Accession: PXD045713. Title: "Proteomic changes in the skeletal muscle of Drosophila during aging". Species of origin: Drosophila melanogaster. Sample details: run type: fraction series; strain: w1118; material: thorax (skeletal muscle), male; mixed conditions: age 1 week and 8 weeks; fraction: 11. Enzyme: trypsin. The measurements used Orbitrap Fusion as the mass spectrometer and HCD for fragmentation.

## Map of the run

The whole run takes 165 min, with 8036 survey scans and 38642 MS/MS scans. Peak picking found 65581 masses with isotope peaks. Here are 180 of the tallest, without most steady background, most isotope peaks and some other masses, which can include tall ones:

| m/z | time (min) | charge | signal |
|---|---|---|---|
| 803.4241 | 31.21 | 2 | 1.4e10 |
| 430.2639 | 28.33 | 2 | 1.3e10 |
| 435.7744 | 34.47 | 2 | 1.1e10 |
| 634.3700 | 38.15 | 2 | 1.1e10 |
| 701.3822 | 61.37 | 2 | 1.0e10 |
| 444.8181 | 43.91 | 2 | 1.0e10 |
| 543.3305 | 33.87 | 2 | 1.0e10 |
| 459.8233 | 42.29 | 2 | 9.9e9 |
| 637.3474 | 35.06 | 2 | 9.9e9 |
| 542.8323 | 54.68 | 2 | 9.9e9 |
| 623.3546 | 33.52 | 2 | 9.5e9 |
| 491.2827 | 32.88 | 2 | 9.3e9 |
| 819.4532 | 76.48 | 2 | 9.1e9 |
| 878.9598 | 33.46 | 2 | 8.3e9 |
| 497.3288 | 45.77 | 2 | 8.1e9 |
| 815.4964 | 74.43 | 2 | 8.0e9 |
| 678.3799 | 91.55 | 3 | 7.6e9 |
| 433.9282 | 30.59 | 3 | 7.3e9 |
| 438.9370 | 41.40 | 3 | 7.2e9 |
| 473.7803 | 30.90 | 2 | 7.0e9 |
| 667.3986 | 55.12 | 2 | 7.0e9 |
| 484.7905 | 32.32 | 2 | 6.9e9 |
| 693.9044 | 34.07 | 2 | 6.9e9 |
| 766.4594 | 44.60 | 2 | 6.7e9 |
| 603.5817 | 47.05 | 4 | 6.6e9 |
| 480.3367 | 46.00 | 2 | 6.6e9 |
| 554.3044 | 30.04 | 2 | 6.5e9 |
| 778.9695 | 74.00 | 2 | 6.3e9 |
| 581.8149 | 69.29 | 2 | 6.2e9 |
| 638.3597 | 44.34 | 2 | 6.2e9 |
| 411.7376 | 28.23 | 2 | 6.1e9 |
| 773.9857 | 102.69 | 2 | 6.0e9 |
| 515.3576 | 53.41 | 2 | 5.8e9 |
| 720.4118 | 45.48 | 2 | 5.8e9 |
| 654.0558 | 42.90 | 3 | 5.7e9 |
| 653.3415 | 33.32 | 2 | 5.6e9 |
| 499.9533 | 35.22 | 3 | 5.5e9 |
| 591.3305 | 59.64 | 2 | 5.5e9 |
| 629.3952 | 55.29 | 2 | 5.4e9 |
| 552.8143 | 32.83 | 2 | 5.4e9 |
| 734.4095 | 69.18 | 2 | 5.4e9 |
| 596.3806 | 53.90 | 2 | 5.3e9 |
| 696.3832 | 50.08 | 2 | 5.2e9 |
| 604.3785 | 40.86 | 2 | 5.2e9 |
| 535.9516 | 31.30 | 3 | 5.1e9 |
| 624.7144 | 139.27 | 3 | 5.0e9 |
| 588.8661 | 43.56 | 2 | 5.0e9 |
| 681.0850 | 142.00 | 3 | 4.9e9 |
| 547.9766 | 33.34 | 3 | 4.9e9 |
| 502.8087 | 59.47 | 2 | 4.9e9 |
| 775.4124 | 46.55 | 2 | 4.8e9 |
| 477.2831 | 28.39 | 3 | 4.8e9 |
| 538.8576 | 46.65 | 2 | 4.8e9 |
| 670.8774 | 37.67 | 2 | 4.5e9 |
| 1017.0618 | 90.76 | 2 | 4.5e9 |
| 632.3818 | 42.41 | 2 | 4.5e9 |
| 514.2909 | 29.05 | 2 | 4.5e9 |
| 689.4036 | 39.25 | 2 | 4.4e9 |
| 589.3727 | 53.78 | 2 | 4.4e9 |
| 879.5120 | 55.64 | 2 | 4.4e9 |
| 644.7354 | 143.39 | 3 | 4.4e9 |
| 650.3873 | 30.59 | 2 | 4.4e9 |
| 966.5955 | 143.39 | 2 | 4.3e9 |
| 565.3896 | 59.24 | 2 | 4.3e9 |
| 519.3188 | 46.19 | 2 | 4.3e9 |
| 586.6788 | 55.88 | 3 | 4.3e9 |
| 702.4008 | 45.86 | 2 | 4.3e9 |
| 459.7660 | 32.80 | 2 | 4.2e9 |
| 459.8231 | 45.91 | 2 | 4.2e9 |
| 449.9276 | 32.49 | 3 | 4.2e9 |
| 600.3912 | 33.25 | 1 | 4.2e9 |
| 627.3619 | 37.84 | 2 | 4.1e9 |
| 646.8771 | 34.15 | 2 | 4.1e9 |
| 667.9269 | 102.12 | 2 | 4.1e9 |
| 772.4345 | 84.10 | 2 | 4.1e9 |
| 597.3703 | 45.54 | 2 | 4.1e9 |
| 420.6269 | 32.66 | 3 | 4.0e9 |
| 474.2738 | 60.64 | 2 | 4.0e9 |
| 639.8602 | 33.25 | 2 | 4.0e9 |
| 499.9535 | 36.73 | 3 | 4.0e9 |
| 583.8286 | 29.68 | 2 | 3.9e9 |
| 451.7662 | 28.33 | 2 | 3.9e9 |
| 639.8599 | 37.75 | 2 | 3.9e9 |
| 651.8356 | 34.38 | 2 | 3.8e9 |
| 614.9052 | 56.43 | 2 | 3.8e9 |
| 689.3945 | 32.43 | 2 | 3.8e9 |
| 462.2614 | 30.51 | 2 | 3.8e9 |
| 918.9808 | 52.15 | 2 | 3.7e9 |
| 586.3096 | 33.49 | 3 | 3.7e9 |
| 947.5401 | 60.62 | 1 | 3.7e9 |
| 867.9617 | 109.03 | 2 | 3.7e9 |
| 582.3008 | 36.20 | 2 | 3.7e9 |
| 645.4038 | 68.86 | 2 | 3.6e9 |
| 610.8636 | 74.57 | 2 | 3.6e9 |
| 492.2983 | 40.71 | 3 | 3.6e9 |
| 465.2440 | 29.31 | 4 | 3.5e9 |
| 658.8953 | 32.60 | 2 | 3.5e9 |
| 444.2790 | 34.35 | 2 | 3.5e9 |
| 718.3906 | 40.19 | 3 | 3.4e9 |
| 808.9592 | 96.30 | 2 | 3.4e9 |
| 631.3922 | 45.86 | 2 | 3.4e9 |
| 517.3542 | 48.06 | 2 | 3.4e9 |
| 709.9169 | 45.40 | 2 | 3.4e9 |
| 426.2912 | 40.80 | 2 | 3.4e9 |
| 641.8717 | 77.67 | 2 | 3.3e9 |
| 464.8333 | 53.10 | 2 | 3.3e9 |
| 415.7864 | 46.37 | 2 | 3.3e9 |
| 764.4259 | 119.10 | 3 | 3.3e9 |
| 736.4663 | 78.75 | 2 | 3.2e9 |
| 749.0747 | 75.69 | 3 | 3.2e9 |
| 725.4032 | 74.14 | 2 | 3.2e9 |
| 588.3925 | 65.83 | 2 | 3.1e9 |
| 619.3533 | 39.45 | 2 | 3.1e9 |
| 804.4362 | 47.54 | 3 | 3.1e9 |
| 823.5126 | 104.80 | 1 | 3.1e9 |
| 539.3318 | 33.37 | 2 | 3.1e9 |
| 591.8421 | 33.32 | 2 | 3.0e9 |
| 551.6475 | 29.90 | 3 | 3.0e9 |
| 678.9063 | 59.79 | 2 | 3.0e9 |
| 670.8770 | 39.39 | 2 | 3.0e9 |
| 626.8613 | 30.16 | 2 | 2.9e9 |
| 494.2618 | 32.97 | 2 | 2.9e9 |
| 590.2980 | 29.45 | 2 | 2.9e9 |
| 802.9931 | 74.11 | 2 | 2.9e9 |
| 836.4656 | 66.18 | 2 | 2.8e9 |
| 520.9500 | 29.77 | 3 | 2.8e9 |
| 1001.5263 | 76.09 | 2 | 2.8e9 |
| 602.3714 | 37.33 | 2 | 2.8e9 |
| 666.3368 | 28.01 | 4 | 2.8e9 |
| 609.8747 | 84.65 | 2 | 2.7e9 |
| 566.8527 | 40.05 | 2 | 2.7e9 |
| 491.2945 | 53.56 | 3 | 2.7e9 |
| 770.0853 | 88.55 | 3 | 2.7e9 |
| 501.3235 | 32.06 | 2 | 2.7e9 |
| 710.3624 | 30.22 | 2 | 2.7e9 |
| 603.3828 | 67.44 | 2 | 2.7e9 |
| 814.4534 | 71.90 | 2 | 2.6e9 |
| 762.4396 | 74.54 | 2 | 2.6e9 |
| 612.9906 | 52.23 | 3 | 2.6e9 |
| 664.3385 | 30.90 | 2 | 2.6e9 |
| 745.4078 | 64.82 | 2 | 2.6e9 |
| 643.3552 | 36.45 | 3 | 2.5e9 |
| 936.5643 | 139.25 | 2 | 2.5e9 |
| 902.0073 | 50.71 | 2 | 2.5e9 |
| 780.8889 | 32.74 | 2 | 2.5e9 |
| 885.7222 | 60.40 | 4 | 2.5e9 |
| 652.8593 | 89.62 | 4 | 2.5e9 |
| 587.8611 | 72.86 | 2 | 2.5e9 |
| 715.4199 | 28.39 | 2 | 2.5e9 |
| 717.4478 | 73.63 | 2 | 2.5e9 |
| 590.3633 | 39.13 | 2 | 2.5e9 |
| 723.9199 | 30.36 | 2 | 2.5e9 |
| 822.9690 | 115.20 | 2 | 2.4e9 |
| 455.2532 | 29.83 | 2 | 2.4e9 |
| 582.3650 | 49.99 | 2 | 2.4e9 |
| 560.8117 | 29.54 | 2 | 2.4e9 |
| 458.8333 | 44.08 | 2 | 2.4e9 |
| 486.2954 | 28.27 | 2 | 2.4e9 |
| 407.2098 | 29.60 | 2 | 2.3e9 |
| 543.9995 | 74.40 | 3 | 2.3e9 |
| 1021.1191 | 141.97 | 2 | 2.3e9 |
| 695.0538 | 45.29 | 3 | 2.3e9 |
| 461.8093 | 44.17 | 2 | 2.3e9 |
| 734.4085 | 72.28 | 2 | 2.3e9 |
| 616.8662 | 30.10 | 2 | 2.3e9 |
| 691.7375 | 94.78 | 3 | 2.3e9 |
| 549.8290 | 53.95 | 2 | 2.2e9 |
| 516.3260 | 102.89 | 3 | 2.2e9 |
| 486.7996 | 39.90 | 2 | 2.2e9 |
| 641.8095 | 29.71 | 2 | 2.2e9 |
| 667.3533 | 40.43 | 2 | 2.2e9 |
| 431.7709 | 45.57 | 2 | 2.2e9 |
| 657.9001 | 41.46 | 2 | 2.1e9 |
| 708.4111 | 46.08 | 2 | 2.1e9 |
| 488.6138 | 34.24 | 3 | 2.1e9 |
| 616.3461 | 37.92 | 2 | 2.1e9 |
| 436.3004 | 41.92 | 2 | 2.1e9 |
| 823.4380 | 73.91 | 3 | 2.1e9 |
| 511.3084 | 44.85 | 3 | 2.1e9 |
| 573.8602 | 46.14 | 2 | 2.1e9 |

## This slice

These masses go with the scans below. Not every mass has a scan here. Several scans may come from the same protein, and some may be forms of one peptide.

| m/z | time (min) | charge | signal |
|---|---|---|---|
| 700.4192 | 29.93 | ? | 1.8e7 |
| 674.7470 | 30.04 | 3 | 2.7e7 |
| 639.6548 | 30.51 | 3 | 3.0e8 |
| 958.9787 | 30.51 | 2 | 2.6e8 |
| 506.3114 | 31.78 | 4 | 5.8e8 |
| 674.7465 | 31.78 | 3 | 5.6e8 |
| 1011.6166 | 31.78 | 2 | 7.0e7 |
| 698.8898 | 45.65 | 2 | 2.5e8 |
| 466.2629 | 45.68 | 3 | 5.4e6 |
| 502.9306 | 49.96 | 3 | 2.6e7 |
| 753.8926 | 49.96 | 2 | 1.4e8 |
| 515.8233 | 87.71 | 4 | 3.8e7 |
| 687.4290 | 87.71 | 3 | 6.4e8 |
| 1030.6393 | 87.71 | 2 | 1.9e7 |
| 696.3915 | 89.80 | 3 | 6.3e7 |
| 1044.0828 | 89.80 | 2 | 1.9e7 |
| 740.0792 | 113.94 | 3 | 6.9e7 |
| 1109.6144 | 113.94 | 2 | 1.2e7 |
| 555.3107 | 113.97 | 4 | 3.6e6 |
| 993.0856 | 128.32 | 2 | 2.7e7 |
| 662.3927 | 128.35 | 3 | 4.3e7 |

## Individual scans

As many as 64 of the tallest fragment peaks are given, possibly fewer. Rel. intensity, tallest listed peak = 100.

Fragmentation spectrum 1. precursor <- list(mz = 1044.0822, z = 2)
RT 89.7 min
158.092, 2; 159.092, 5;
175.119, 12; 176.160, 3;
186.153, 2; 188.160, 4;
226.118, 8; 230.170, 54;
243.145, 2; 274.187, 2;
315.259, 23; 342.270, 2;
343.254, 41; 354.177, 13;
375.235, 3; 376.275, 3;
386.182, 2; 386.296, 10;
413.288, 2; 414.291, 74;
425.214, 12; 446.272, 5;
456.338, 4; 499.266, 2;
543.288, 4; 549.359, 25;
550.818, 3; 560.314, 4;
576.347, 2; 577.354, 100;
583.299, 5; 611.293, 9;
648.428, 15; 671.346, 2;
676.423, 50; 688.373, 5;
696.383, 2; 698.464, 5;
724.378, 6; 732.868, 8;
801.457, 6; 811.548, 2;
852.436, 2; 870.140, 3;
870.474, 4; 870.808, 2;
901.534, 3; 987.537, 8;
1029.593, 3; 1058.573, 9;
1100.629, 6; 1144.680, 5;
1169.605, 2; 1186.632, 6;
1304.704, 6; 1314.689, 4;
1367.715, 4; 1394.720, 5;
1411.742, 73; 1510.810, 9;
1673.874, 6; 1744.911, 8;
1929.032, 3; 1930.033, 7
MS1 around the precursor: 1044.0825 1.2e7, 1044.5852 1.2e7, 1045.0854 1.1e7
Fragment annotation:
m/z 577.354: b_3
m/z 414.291: b_2
m/z 1411.742: y_12
m/z 230.170: intact tag
m/z 676.423: b_4
m/z 343.254: b_1
m/z 549.359: a_3
m/z 315.259: a_1
m/z 648.428: a_4
m/z 354.177: int PQQ
m/z 175.119: y_1
m/z 425.214: int PQQA
m/z 386.296: a_2
m/z 1058.573: y_9
m/z 611.293: int PQQAW
m/z 1510.810: y_13
m/z 1744.911: y_15
m/z 226.118: int PQ
m/z 987.537: y_8
m/z 1673.874: y_14
m/z 1186.632: y_10
m/z 724.378: int PQQAWI
m/z 801.457: y_7
m/z 1100.629: b_8
m/z 688.373: y_6
m/z 1394.720: y_12-NH3
m/z 446.272: y_4
m/z 159.092: W immonium
m/z 560.314: y_5
m/z 543.288: y_5-NH3
m/z 1314.689: y_11
m/z 1029.593: b_7
m/z 901.534: b_6
m/z 375.235: y_3
m/z 1169.605: y_10-NH3
m/z 386.182: int QAW
m/z 671.346: y_6-NH3
m/z 274.187: y_2
m/z 499.266: int QAWI
m/z 158.092: y_1-NH3
Putative IDs: {"[TMT6plex]-LAYVPQQAWIQNATVR": "99%"}

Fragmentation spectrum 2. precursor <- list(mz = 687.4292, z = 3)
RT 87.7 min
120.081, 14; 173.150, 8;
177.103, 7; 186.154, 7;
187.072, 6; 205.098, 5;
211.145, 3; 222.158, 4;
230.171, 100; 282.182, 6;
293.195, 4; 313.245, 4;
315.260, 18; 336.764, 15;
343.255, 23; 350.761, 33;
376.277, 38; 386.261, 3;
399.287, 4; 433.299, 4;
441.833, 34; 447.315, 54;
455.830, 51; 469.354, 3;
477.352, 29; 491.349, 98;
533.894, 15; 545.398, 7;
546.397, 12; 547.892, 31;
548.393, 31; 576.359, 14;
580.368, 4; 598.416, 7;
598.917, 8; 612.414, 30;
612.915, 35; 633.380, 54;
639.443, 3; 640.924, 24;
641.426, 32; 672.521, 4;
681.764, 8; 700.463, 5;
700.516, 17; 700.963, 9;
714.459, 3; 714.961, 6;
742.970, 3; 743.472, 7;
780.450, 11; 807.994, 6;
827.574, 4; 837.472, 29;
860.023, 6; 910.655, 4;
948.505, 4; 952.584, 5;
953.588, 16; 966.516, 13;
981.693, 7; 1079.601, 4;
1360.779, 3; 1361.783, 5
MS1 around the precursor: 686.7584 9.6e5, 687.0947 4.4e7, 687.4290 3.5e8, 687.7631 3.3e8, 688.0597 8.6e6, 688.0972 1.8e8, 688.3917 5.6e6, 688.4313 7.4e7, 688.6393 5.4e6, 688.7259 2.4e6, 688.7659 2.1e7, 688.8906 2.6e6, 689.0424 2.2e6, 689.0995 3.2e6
Fragment annotation:
m/z 230.171: intact tag
m/z 491.349: b_5²⁺
m/z 447.315: y_2
m/z 633.380: y_4
m/z 455.830: b_4²⁺
m/z 376.277: y_1
m/z 612.915: b_7²⁺ M+1
m/z 350.761: b_2²⁺
m/z 641.426: b_8²⁺ M+1
m/z 548.393: b_6²⁺ M+1
m/z 547.892: b_6²⁺
m/z 612.414: b_7²⁺
m/z 837.472: y_6
m/z 640.924: b_8²⁺
m/z 343.255: b_1
m/z 315.260: a_1
m/z 700.516: b_2
m/z 576.359: y_3
m/z 120.081: F immonium
m/z 966.516: y_7
m/z 780.450: y_5
m/z 681.764: precursor-NH3³⁺
m/z 981.693: b_5
m/z 177.103: int GF-CO
m/z 187.072: int EG
m/z 282.182: int PLA
m/z 714.961: b_9²⁺ M+1
m/z 205.098: int GF
m/z 1361.783: y_11 M+1
m/z 910.655: b_4
m/z 1079.601: y_8
m/z 399.287: b_3²⁺
m/z 672.521: a_2
m/z 948.505: y_7-H2O
m/z 742.970: b_10²⁺
m/z 714.459: b_9²⁺
m/z 639.443: int K[TMT6plex]PLA
m/z 1360.779: y_11
m/z 211.145: int PL
Putative IDs: {"[TMT6plex]-IK[TMT6plex]PLAIEGFGEAK[TMT6plex]": "99%"}

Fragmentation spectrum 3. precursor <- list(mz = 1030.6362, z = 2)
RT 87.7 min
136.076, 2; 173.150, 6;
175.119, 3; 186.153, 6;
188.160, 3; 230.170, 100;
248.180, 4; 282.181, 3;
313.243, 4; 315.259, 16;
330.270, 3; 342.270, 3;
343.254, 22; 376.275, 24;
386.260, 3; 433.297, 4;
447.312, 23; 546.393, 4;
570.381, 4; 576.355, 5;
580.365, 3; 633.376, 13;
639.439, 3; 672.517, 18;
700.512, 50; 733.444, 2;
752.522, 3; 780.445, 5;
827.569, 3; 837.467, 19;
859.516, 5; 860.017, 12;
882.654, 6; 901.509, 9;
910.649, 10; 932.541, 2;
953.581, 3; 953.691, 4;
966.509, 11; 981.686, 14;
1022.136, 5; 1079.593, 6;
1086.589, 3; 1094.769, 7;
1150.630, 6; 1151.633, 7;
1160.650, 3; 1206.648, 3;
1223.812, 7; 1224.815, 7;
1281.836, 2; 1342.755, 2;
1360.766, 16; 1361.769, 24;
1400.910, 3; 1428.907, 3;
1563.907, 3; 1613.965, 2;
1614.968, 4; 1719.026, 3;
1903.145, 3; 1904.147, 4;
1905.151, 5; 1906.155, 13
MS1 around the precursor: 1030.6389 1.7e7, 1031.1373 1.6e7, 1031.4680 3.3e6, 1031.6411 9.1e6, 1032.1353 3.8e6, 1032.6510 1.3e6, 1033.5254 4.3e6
The same neutral mass as scan 2, in a different charge state and at about the same time. The peaks in common include that scan's y_2, y_3, y_4, y_5, y_6, y_7, y_8 and y_11.
Fragment annotation:
m/z 230.170: intact tag
m/z 700.512: b_2
m/z 376.275: y_1
m/z 1361.769: y_11 M+1
m/z 447.312: y_2
m/z 343.254: b_1
m/z 837.467: y_6
m/z 672.517: a_2
m/z 1360.766: y_11
m/z 315.259: a_1
m/z 981.686: b_5
m/z 633.376: y_4
m/z 966.509: y_7
m/z 910.649: b_4
m/z 1224.815: b_7 M+1
m/z 1223.812: b_7
m/z 1151.633: y_9 M+1
m/z 1094.769: b_6
m/z 1079.593: y_8
m/z 882.654: a_4
m/z 1150.630: y_9
m/z 780.445: y_5
m/z 576.355: y_3
m/z 859.516: y_12²⁺
m/z 953.691: a_5
m/z 1614.968: b_11 M+1
m/z 282.181: int PLA
m/z 639.439: int K[TMT6plex]PLA
m/z 1342.755: y_11-H2O
m/z 1613.965: b_11
Putative IDs: {"[TMT6plex]-IK[TMT6plex]PLAIEGFGEAK[TMT6plex]": "99%"}

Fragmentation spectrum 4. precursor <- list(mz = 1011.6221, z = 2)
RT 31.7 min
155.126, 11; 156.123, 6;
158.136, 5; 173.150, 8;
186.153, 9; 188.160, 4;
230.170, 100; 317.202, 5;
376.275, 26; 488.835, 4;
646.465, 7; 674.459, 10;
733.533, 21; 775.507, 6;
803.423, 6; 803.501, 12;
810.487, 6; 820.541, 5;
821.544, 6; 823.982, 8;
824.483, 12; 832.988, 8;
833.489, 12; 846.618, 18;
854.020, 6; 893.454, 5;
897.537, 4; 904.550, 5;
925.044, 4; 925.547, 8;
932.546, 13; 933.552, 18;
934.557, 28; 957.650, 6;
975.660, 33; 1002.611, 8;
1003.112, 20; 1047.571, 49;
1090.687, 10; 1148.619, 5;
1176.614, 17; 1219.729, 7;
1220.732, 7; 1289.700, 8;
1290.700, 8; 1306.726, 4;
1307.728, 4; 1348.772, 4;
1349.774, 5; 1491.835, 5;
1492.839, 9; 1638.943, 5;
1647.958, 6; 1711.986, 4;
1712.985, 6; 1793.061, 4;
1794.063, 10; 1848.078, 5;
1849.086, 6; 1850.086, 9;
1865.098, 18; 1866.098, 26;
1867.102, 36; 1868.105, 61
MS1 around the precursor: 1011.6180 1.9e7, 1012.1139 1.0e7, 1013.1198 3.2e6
Fragment annotation:
m/z 230.170: intact tag
m/z 1047.571: b_5
m/z 975.660: y_4
m/z 376.275: y_1
m/z 733.533: y_2
m/z 846.618: y_3
m/z 1176.614: b_6
m/z 932.546: b_4
m/z 803.501: b_3
m/z 824.483: b_8²⁺ M+1
m/z 1090.687: y_5
m/z 674.459: b_2
m/z 1002.611: precursor-H2O²⁺
m/z 823.982: b_8²⁺
m/z 1290.700: b_7 M+1
m/z 1289.700: b_7
m/z 646.465: a_2
m/z 1220.732: y_6 M+1
m/z 1219.729: y_6
m/z 775.507: a_3
m/z 957.650: y_4-H2O
m/z 1349.774: y_7 M+1
m/z 317.202: b_1
m/z 1148.619: a_6
m/z 904.550: a_4
m/z 1348.772: y_7
Putative IDs: {"[TMT6plex]-SK[TMT6plex]EEDELK[TMT6plex]K[TMT6plex]": "90%"}

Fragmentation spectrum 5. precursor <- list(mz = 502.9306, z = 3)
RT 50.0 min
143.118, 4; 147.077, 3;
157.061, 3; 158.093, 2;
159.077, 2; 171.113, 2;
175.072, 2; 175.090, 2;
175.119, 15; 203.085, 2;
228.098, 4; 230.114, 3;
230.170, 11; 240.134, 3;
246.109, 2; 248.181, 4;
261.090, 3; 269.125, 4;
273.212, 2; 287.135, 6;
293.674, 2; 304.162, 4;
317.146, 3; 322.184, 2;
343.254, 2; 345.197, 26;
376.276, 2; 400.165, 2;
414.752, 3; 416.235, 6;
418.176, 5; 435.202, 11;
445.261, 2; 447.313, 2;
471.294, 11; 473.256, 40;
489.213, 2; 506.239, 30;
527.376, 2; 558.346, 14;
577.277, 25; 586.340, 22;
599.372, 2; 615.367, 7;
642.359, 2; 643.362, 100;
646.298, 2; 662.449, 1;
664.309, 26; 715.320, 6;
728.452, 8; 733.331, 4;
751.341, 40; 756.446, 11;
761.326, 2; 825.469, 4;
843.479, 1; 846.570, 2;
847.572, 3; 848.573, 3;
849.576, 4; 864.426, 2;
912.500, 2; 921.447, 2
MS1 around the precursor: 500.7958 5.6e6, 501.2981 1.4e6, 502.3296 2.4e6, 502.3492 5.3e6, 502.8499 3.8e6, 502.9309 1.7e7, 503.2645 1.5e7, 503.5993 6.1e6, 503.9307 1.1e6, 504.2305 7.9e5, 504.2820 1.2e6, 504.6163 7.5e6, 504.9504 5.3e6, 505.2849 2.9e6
Fragment annotation:
m/z 643.362: b_5
m/z 751.341: y_7
m/z 473.256: b_3
m/z 506.239: y_4
m/z 345.197: b_1
m/z 664.309: y_6
m/z 577.277: y_5
m/z 586.340: b_4
m/z 175.119: y_1
m/z 558.346: a_4
m/z 435.202: y_3
m/z 756.446: b_6
m/z 230.170: intact tag
m/z 728.452: a_6
m/z 615.367: a_5
m/z 416.235: b_2
m/z 287.135: y_2-NH3
m/z 418.176: y_3-NH3
m/z 143.118: int GL-CO
m/z 228.098: int SSA-H2O
m/z 733.331: y_7-H2O
m/z 304.162: y_2
m/z 825.469: b_7-H2O
m/z 157.061: int SS-H2O
m/z 147.077: int SS-CO
m/z 317.146: int SSAA
m/z 261.090: int ME
m/z 230.114: int SAA
m/z 159.077: int SA
m/z 489.213: y_4-NH3
m/z 921.447: y_9
m/z 445.261: a_3
m/z 246.109: int SSA
m/z 158.093: y_1-NH3
m/z 175.072: int SS
m/z 912.500: b_8-H2O
m/z 646.298: y_6-H2O
m/z 864.426: y_8
m/z 203.085: int AM
m/z 171.113: int GL
m/z 175.090: int AM-CO
m/z 843.479: b_7
Putative IDs: {"[TMT6plex]-DAGLGLSSAAMER": "99%"}

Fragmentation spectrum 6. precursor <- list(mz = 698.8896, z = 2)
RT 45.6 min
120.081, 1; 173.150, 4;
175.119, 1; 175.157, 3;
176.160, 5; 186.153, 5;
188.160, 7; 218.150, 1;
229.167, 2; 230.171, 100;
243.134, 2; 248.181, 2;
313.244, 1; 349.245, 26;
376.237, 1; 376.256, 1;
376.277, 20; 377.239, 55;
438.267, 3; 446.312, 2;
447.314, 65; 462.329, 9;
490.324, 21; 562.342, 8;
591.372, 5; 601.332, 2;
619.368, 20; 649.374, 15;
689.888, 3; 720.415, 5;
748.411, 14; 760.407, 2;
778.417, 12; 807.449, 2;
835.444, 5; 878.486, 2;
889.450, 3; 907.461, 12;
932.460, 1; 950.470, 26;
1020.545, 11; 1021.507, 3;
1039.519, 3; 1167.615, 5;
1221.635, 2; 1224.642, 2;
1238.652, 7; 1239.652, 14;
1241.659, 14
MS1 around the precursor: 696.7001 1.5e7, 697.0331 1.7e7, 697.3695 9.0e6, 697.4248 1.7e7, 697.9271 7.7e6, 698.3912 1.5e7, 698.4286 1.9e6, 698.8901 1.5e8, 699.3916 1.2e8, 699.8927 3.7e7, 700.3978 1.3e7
Fragment annotation:
m/z 230.171: intact tag
m/z 447.314: y_2
m/z 377.239: b_1
m/z 349.245: a_1
m/z 950.470: b_6
m/z 490.324: b_2
m/z 376.277: y_1
m/z 619.368: b_3
m/z 649.374: y_4
m/z 748.411: b_4
m/z 907.461: y_6
m/z 778.417: y_5
m/z 1020.545: y_7
m/z 462.329: a_2
m/z 562.342: y_3
m/z 591.372: a_3
m/z 720.415: a_4
m/z 835.444: b_5
m/z 1021.507: b_7
m/z 689.888: precursor-H2O²⁺
m/z 889.450: y_6-H2O
m/z 760.407: y_5-H2O
m/z 243.134: int IE
m/z 807.449: a_5
m/z 932.460: b_6-H2O
m/z 120.081: F immonium
Putative IDs: {"[TMT6plex]-FIEESDAK[TMT6plex]": "99%"}

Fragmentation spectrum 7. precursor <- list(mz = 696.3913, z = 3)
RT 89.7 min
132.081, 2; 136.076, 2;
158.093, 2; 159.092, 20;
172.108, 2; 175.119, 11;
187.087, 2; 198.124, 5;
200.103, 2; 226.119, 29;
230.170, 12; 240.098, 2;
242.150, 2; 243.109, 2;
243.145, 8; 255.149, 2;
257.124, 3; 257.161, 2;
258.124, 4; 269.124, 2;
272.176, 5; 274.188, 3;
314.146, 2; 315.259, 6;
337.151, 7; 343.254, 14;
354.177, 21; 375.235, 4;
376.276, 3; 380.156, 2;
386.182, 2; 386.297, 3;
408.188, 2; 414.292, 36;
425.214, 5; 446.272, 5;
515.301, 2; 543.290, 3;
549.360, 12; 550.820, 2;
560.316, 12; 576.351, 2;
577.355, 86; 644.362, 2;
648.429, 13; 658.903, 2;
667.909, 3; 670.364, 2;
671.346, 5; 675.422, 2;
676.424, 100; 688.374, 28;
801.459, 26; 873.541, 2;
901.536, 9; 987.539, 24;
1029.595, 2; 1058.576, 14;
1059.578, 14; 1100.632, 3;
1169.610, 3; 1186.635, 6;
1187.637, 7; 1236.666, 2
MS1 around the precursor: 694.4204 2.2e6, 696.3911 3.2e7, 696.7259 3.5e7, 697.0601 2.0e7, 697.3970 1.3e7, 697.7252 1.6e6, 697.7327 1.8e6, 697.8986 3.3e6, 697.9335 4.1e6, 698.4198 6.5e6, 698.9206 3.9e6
The same neutral mass as scan 1, at another charge and at about the same time. The peaks in common include scan 1's y_3, y_4, y_5, y_6, y_7, y_8, y_9 and y_10.
Fragment annotation:
m/z 676.424: b_4
m/z 577.355: b_3
m/z 414.292: b_2
m/z 226.119: int PQ
m/z 688.374: y_6
m/z 801.459: y_7
m/z 987.539: y_8
m/z 354.177: int PQQ
m/z 159.092: W immonium
m/z 1059.578: y_9 M+1
m/z 1058.576: y_9
m/z 343.254: b_1
m/z 648.429: a_4
m/z 549.360: a_3
m/z 230.170: intact tag
m/z 560.316: y_5
m/z 175.119: y_1
m/z 901.536: b_6
m/z 1187.637: y_10 M+1
m/z 1186.635: y_10
m/z 315.259: a_1
m/z 198.124: int PQ-CO
m/z 446.272: y_4
m/z 425.214: int PQQA
m/z 671.346: y_6-NH3
m/z 375.235: y_3
m/z 258.124: int AW
m/z 386.297: a_2
m/z 1100.632: b_8
m/z 274.188: y_2
m/z 257.124: int QQ
m/z 1169.610: y_10-NH3
m/z 543.290: y_5-NH3
m/z 670.364: y_6-H2O
m/z 243.109: int QN
m/z 242.150: int IQ
m/z 1029.595: b_7
m/z 200.103: int QA
m/z 257.161: y_2-NH3
m/z 873.541: a_6
m/z 314.146: int QNA
m/z 172.108: int QA-CO
m/z 386.182: int QAW
m/z 136.076: Y immonium
m/z 158.093: y_1-NH3
Putative IDs: {"[TMT6plex]-LAYVPQQAWIQNATVR": "99%"}

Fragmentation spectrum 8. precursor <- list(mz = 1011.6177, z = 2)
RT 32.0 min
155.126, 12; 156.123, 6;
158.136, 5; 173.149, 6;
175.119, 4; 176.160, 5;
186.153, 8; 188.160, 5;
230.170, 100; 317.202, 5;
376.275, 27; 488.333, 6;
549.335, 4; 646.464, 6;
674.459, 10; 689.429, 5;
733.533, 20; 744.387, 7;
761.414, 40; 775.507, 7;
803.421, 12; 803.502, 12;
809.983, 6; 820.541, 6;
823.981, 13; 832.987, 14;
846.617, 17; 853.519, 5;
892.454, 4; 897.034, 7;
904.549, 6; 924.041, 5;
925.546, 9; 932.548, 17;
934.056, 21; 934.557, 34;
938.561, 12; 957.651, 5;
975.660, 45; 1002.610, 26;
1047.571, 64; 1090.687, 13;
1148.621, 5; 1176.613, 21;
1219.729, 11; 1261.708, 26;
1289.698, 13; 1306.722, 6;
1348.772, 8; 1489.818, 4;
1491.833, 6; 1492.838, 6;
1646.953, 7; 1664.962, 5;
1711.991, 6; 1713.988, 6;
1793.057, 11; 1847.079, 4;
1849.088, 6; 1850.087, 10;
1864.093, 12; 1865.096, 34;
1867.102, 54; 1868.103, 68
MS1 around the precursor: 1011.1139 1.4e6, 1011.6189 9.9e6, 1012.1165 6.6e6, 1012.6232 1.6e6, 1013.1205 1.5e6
Same precursor as scan 4 and at about the same time. The peaks in common include that scan's b_8²⁺, y_1, y_2, y_3, y_4, y_5, y_6 and y_7.
Fragment annotation:
m/z 230.170: intact tag
m/z 1047.571: b_5
m/z 975.660: y_4
m/z 376.275: y_1
m/z 1002.610: precursor-H2O²⁺
m/z 1261.708: a_7
m/z 1176.613: b_6
m/z 733.533: y_2
m/z 932.548: b_4
m/z 846.617: y_3
m/z 823.981: b_8²⁺
m/z 1090.687: y_5
m/z 1289.698: b_7
m/z 803.502: b_3
m/z 1219.729: y_6
m/z 674.459: b_2
m/z 1348.772: y_7
m/z 775.507: a_3
m/z 1646.953: b_8
m/z 904.549: a_4
m/z 488.333: y_4²⁺
m/z 646.464: a_2
m/z 957.651: y_4-H2O
m/z 1148.621: a_6
m/z 853.519: y_8²⁺
m/z 317.202: b_1
Putative IDs: {"[TMT6plex]-SK[TMT6plex]EEDELK[TMT6plex]K[TMT6plex]": "99%"}

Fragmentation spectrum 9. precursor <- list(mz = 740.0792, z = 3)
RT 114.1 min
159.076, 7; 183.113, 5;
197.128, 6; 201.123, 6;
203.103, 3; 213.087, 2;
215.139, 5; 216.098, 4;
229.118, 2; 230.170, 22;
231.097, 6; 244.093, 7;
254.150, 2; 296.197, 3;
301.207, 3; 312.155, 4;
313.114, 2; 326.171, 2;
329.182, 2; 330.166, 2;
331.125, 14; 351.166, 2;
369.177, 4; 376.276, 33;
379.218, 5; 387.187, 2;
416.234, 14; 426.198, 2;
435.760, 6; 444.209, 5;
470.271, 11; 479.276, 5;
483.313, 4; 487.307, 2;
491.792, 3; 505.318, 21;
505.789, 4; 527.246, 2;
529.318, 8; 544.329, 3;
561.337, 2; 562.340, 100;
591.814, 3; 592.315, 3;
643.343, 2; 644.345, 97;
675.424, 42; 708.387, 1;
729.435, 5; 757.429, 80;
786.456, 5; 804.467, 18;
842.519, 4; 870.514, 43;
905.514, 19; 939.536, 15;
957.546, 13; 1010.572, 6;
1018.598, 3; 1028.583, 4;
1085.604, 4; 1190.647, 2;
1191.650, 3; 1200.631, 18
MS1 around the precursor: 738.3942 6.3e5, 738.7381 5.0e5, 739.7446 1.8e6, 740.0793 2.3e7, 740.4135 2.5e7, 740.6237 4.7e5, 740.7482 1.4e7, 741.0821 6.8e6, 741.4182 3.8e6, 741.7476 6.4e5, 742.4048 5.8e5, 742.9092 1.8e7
Fragment annotation:
m/z 562.340: y_3
m/z 644.345: b_4
m/z 757.429: b_5
m/z 870.514: b_6
m/z 675.424: y_4
m/z 376.276: y_1
m/z 230.170: intact tag
m/z 505.318: y_2
m/z 905.514: y_6
m/z 804.467: y_5
m/z 1200.631: b_10
m/z 939.536: b_7-H2O
m/z 416.234: b_2
m/z 331.125: int SAGD
m/z 957.546: b_7
m/z 529.318: b_3
m/z 159.076: int SA
m/z 244.093: int AGD
m/z 231.097: int TE
m/z 197.128: int LT-H2O
m/z 1010.572: b_8-H2O
m/z 201.123: int LS
m/z 729.435: a_5
m/z 183.113: int LS-H2O
m/z 786.456: y_5-H2O
m/z 215.139: int LT
m/z 1028.583: b_8
m/z 1085.604: b_9
m/z 842.519: a_6
m/z 216.098: int SAG
m/z 312.155: int DLT-H2O
m/z 544.329: y_3-H2O
m/z 301.207: b_1
m/z 1191.650: y_9 M+1
m/z 203.103: int TE-CO
m/z 1018.598: y_7
m/z 487.307: y_2-H2O
m/z 1190.647: y_9
m/z 387.187: int GDLT
m/z 330.166: int DLT
m/z 213.087: int TE-H2O
m/z 229.118: int DI
m/z 329.182: int LSAG
Putative IDs: {"[TMT6plex]-ADIDILSAGDLTEIGEK[TMT6plex]": "99%"}

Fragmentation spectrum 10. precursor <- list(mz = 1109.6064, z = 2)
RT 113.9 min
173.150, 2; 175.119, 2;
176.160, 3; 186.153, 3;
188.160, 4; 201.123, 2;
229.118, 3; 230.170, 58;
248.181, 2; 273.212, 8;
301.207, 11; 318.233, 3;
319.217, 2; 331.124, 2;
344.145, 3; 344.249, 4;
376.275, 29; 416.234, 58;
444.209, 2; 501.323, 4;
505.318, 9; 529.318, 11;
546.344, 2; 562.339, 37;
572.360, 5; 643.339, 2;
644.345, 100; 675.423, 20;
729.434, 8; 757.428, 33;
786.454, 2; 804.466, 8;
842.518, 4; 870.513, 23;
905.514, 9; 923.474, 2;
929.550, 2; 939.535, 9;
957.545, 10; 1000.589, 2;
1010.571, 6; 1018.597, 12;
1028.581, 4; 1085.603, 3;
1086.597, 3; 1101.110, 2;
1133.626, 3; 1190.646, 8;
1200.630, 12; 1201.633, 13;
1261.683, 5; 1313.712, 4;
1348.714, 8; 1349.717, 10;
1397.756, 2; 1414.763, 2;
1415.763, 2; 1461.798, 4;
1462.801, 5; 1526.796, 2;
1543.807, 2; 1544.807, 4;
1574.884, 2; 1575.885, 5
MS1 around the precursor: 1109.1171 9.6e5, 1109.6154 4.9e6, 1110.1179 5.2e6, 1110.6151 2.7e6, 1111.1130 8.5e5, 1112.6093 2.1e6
Same neutral mass as scan 9, at another charge and at about the same time. The peaks in common include that scan's y_1, y_2, y_3, y_4, y_5, y_6, y_7 and y_9.
Fragment annotation:
m/z 644.345: b_4
m/z 230.170: intact tag
m/z 416.234: b_2
m/z 562.339: y_3
m/z 757.428: b_5
m/z 376.275: y_1
m/z 870.513: b_6
m/z 675.423: y_4
m/z 1201.633: b_10 M+1
m/z 1200.630: b_10
m/z 1018.597: y_7
m/z 301.207: b_1
m/z 529.318: b_3
m/z 1349.717: y_11 M+1
m/z 957.545: b_7
m/z 905.514: y_6
m/z 505.318: y_2
m/z 939.535: b_7-H2O
m/z 1190.646: y_9
m/z 804.466: y_5
m/z 273.212: a_1
m/z 1348.714: y_11
m/z 729.434: a_5
m/z 1010.571: b_8-H2O
m/z 1462.801: y_12 M+1
m/z 1261.683: y_10
m/z 1461.798: y_12
m/z 501.323: a_3
m/z 1028.581: b_8
m/z 1313.712: b_11
m/z 842.518: a_6
m/z 1086.597: b_9 M+1
m/z 1085.603: b_9
m/z 1133.626: y_8
m/z 229.118: int DI
m/z 344.145: int DID
m/z 1415.763: b_12 M+1
m/z 331.124: int SAGD
m/z 1574.884: y_13
m/z 1101.110: precursor-NH3²⁺
m/z 1543.807: b_13
m/z 201.123: int LS
m/z 929.550: a_7
m/z 786.454: y_5-H2O
m/z 1414.763: b_12
m/z 1000.589: y_7-H2O
Putative IDs: {"[TMT6plex]-ADIDILSAGDLTEIGEK[TMT6plex]": "90%"}

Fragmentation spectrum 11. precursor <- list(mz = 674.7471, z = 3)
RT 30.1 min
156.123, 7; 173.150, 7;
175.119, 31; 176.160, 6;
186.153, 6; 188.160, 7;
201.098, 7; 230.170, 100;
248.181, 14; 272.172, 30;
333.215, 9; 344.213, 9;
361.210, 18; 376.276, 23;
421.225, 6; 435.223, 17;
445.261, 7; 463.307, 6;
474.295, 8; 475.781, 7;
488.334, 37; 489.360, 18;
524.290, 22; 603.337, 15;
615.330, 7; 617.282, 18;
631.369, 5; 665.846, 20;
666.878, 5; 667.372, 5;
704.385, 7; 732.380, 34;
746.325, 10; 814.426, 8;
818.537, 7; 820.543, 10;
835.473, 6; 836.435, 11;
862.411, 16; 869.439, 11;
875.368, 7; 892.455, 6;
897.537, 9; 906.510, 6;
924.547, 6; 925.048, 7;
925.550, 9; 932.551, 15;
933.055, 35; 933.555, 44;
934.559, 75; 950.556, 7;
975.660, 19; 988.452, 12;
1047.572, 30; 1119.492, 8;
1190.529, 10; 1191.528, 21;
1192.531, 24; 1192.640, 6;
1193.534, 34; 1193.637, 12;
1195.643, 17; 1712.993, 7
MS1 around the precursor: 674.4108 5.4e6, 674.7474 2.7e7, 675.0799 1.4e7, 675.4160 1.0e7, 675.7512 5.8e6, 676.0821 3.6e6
The same neutral mass as scan 8, in a different charge state, but 2 min earlier. Shared peaks include that scan's b_4, b_5, y_1, y_4 and y_4²⁺.
Fragment annotation:
m/z 230.170: intact tag
m/z 488.334: y_4²⁺
m/z 1047.572: b_5
m/z 376.276: y_1
m/z 524.290: b_5²⁺
m/z 975.660: y_4
m/z 932.551: b_4
Putative IDs: {"[TMT6plex]-SK[TMT6plex]EEDELK[TMT6plex]K[TMT6plex]": "90%"}

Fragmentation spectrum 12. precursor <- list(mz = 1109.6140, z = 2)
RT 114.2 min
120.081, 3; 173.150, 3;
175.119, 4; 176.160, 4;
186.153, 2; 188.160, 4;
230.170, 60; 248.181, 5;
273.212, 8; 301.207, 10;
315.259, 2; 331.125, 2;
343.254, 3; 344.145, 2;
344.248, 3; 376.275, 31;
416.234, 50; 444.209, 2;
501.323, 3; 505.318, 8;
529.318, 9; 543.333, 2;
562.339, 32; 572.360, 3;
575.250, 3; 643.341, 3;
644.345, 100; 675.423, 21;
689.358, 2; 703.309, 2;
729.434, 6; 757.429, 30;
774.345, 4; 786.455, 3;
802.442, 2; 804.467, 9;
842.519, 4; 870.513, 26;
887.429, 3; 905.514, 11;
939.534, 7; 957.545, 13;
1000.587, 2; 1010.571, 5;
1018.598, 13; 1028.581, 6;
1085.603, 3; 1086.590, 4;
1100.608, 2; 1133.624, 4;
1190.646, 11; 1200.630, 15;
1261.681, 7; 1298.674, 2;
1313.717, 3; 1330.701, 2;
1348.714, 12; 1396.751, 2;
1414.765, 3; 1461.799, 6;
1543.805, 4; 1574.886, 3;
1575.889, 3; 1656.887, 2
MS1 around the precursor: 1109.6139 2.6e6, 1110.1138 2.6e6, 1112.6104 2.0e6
The same neutral mass as scan 9, at another charge and at about the same time. Recurring here: scan 9's y_1, y_2, y_3, y_4, y_5, y_6, y_7 and y_9.
Fragment annotation:
m/z 644.345: b_4
m/z 230.170: intact tag
m/z 416.234: b_2
m/z 562.339: y_3
m/z 376.275: y_1
m/z 757.429: b_5
m/z 870.513: b_6
m/z 675.423: y_4
m/z 1200.630: b_10
m/z 1018.598: y_7
m/z 957.545: b_7
m/z 1348.714: y_11
m/z 1190.646: y_9
m/z 905.514: y_6
m/z 301.207: b_1
m/z 804.467: y_5
m/z 529.318: b_3
m/z 505.318: y_2
m/z 273.212: a_1
m/z 939.534: b_7-H2O
m/z 1261.681: y_10
m/z 729.434: a_5
m/z 1028.581: b_8
m/z 1461.799: y_12
m/z 1010.571: b_8-H2O
m/z 842.519: a_6
m/z 1133.624: y_8
m/z 1543.805: b_13
m/z 1085.603: b_9
m/z 1313.717: b_11
m/z 501.323: a_3
m/z 1575.889: y_13 M+1
m/z 786.455: y_5-H2O
m/z 1414.765: b_12
m/z 1574.886: y_13
m/z 1100.608: precursor-H2O²⁺
m/z 331.125: int SAGD
m/z 344.145: int DID
m/z 1330.701: y_11-H2O
m/z 1000.587: y_7-H2O
m/z 1396.751: b_12-H2O
m/z 1656.887: b_14
Putative IDs: {"[TMT6plex]-ADIDILSAGDLTEIGEK[TMT6plex]": "99%"}

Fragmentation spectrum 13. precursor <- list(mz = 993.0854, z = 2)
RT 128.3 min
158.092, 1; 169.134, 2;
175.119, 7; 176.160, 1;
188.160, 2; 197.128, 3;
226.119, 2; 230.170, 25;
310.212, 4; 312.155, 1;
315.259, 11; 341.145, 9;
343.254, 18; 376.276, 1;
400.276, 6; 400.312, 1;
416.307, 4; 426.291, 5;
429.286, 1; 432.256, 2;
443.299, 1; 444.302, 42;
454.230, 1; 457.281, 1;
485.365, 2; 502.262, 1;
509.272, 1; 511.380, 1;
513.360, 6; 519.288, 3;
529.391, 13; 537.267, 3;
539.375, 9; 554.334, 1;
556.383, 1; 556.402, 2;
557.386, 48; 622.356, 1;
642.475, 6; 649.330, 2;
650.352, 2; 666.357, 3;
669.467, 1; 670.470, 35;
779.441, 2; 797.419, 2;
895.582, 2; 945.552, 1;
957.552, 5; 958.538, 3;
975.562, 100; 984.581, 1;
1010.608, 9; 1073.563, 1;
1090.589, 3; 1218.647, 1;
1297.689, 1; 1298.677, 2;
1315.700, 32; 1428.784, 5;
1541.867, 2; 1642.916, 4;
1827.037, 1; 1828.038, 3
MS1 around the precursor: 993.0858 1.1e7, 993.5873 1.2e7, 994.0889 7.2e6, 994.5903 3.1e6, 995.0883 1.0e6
Fragment annotation:
m/z 975.562: y_9
m/z 557.386: b_3
m/z 444.302: b_2
m/z 670.470: b_4
m/z 1315.700: y_12
m/z 230.170: intact tag
m/z 343.254: b_1
m/z 529.391: a_3
m/z 315.259: a_1
m/z 341.145: int PQD
m/z 1010.608: b_7
m/z 539.375: b_3-H2O
m/z 175.119: y_1
m/z 642.475: a_4
m/z 1428.784: y_13
m/z 426.291: b_2-H2O
m/z 957.552: y_9-H2O
m/z 1642.916: y_15
m/z 416.307: a_2
m/z 310.212: int PVL
m/z 958.538: y_9-NH3
m/z 666.357: y_6
m/z 537.267: int PQDPV
m/z 1090.589: y_10
m/z 197.128: int PV
m/z 519.288: y_5
m/z 1541.867: y_14
m/z 779.441: y_7
m/z 650.352: int PQDPVL
m/z 1298.677: y_12-NH3
m/z 432.256: y_4
m/z 169.134: int PV-CO
m/z 649.330: y_6-NH3
m/z 226.119: int PQ
m/z 895.582: b_6
m/z 457.281: int PVLF
m/z 502.262: y_5-NH3
m/z 1218.647: y_11
m/z 1297.689: y_12-H2O
m/z 984.581: precursor-NH3²⁺
m/z 312.155: int DPV
m/z 454.230: int IPQD
m/z 1073.563: y_10-NH3
m/z 158.092: y_1-NH3
Putative IDs: {"[TMT6plex]-LTIIPQDPVLFSGSLR": "99%"}

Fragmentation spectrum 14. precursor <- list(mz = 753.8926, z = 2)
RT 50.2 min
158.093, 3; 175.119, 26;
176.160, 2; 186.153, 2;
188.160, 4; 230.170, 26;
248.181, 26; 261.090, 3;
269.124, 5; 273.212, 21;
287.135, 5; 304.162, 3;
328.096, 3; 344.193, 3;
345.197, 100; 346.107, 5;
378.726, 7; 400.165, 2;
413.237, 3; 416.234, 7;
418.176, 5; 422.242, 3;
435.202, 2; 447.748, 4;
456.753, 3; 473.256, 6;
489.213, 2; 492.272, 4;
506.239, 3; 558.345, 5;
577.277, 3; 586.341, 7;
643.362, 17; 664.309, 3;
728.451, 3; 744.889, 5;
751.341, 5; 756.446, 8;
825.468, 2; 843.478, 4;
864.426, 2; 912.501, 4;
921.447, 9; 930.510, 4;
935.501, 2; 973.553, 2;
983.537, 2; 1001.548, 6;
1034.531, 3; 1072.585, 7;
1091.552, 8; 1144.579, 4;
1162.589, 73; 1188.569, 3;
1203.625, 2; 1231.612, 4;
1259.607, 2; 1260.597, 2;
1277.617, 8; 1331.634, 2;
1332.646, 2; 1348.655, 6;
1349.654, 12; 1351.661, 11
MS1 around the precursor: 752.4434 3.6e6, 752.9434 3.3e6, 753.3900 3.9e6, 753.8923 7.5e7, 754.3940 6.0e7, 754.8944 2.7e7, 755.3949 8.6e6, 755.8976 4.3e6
Same neutral mass as scan 5, at another charge and at about the same time. Recurring here: scan 5's y_2, y_3, y_4, y_5, y_6, y_7, y_8 and y_9.
Fragment annotation:
m/z 345.197: b_1
m/z 1162.589: y_12
m/z 230.170: intact tag
m/z 175.119: y_1
m/z 643.362: b_5
m/z 921.447: y_9
m/z 756.446: b_6
m/z 1091.552: y_11
m/z 1072.585: b_10
m/z 586.341: b_4
m/z 416.234: b_2
m/z 473.256: b_3
m/z 1001.548: b_9
m/z 558.345: a_4
m/z 418.176: y_3-NH3
m/z 287.135: y_2-NH3
m/z 744.889: precursor-H2O²⁺
m/z 751.341: y_7
m/z 912.501: b_8-H2O
m/z 1144.579: y_12-H2O
m/z 930.510: b_8
m/z 843.478: b_7
m/z 664.309: y_6
m/z 577.277: y_5
m/z 506.239: y_4
m/z 728.451: a_6
m/z 261.090: int ME
m/z 158.093: y_1-NH3
m/z 304.162: y_2
m/z 1034.531: y_10
m/z 864.426: y_8
m/z 825.468: b_7-H2O
m/z 489.213: y_4-NH3
m/z 435.202: y_3
m/z 973.553: a_9
m/z 1203.625: b_11
m/z 983.537: b_9-H2O
Putative IDs: {"[TMT6plex]-DAGLGLSSAAMER": "99%"}

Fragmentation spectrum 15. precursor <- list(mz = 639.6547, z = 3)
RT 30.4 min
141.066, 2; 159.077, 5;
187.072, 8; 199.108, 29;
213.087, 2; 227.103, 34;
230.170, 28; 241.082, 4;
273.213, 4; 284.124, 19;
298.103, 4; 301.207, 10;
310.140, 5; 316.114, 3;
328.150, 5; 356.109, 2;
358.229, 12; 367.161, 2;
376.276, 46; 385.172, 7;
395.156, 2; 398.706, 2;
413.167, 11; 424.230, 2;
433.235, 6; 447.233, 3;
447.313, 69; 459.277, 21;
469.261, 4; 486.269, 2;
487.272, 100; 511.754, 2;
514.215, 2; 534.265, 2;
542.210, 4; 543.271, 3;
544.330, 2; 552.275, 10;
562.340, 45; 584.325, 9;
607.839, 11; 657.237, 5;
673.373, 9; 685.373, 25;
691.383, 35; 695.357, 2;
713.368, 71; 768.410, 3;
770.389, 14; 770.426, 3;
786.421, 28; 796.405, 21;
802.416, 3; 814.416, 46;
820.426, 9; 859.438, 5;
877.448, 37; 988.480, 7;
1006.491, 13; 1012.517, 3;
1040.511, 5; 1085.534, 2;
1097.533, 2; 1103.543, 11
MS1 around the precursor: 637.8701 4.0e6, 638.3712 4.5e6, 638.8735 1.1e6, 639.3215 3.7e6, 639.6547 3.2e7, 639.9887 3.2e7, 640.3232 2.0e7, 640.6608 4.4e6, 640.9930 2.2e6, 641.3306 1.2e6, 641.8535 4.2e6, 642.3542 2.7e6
Fragment annotation:
m/z 487.272: b_3
m/z 713.368: b_5
m/z 447.313: y_2
m/z 814.416: b_6
m/z 376.276: y_1
m/z 562.340: y_3
m/z 877.448: y_6
m/z 691.383: y_4
m/z 227.103: int EP
m/z 199.108: int TP
m/z 230.170: intact tag
m/z 786.421: a_6
m/z 685.373: a_5
m/z 459.277: a_3
m/z 796.405: b_6-H2O
m/z 284.124: int GEP
m/z 1006.491: y_7
m/z 358.229: b_2
m/z 1103.543: y_8
m/z 413.167: int GEPE
m/z 301.207: b_1
m/z 552.275: y_8²⁺
m/z 584.325: b_4
m/z 673.373: y_4-H2O
m/z 820.426: y_5
m/z 187.072: int GE
m/z 385.172: int TPEG
m/z 988.480: y_7-H2O
m/z 859.438: y_6-H2O
m/z 310.140: int PET-H2O
m/z 159.077: int GE-CO
m/z 1040.511: b_8
m/z 328.150: int PET
m/z 657.237: int PEGEED
m/z 273.213: a_1
m/z 298.103: int EGE-H2O
m/z 542.210: int PEGEE
m/z 469.261: b_3-H2O
m/z 316.114: int EGE
m/z 1012.517: a_8
m/z 543.271: y_8-H2O²⁺
m/z 802.416: y_5-H2O
m/z 544.330: y_3-H2O
m/z 1097.533: b_9
m/z 695.357: b_5-H2O
m/z 1085.534: y_8-H2O
Putative IDs: {"[TMT6plex]-AGEPETPEGEEDAK[TMT6plex]": "99%"}

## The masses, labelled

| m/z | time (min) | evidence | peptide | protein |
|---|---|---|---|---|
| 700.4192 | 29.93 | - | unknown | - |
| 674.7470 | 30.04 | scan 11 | [TMT6plex]-SK[TMT6plex]EEDELK[TMT6plex]K[TMT6plex] | up |
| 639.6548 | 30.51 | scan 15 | [TMT6plex]-AGEPETPEGEEDAK[TMT6plex] | up |
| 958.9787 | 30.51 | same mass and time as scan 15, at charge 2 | [TMT6plex]-AGEPETPEGEEDAK[TMT6plex] | up |
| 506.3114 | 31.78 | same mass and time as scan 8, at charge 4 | [TMT6plex]-SK[TMT6plex]EEDELK[TMT6plex]K[TMT6plex] | up |
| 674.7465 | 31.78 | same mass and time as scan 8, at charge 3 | [TMT6plex]-SK[TMT6plex]EEDELK[TMT6plex]K[TMT6plex] | up |
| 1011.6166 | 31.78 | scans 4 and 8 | [TMT6plex]-SK[TMT6plex]EEDELK[TMT6plex]K[TMT6plex] | up |
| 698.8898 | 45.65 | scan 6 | [TMT6plex]-FIEESDAK[TMT6plex] | MRP |
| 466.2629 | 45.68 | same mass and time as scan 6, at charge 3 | [TMT6plex]-FIEESDAK[TMT6plex] | MRP |
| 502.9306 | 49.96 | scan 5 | [TMT6plex]-DAGLGLSSAAMER | a variant or close relative of up |
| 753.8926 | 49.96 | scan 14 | [TMT6plex]-DAGLGLSSAAMER | a variant or close relative of up |
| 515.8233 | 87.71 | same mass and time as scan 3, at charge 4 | [TMT6plex]-IK[TMT6plex]PLAIEGFGEAK[TMT6plex] | up |
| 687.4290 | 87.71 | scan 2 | [TMT6plex]-IK[TMT6plex]PLAIEGFGEAK[TMT6plex] | up |
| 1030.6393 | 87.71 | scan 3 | [TMT6plex]-IK[TMT6plex]PLAIEGFGEAK[TMT6plex] | up |
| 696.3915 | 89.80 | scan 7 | [TMT6plex]-LAYVPQQAWIQNATVR | MRP |
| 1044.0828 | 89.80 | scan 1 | [TMT6plex]-LAYVPQQAWIQNATVR | MRP |
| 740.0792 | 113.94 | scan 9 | [TMT6plex]-ADIDILSAGDLTEIGEK[TMT6plex] | MRP |
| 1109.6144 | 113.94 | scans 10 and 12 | [TMT6plex]-ADIDILSAGDLTEIGEK[TMT6plex] | MRP |
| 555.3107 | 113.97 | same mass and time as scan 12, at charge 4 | [TMT6plex]-ADIDILSAGDLTEIGEK[TMT6plex] | MRP |
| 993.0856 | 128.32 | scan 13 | [TMT6plex]-LTIIPQDPVLFSGSLR | MRP |
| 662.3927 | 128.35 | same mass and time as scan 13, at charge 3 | [TMT6plex]-LTIIPQDPVLFSGSLR | MRP |

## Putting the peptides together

- Scans 1, 6, 7, 9, 10, 12 and 13: 4 peptides of ABC-type glutathione-S-conjugate transporter (MRP, Q7KTC0). These scans cover residues 711-726, 751-767, 1191-1198 and 1387-1402 of its 1549 residues.
- Scans 2, 3, 4, 5, 8, 11, 14 and 15: 4 peptides of Troponin T, skeletal muscle (up, P19351) or of its close relatives.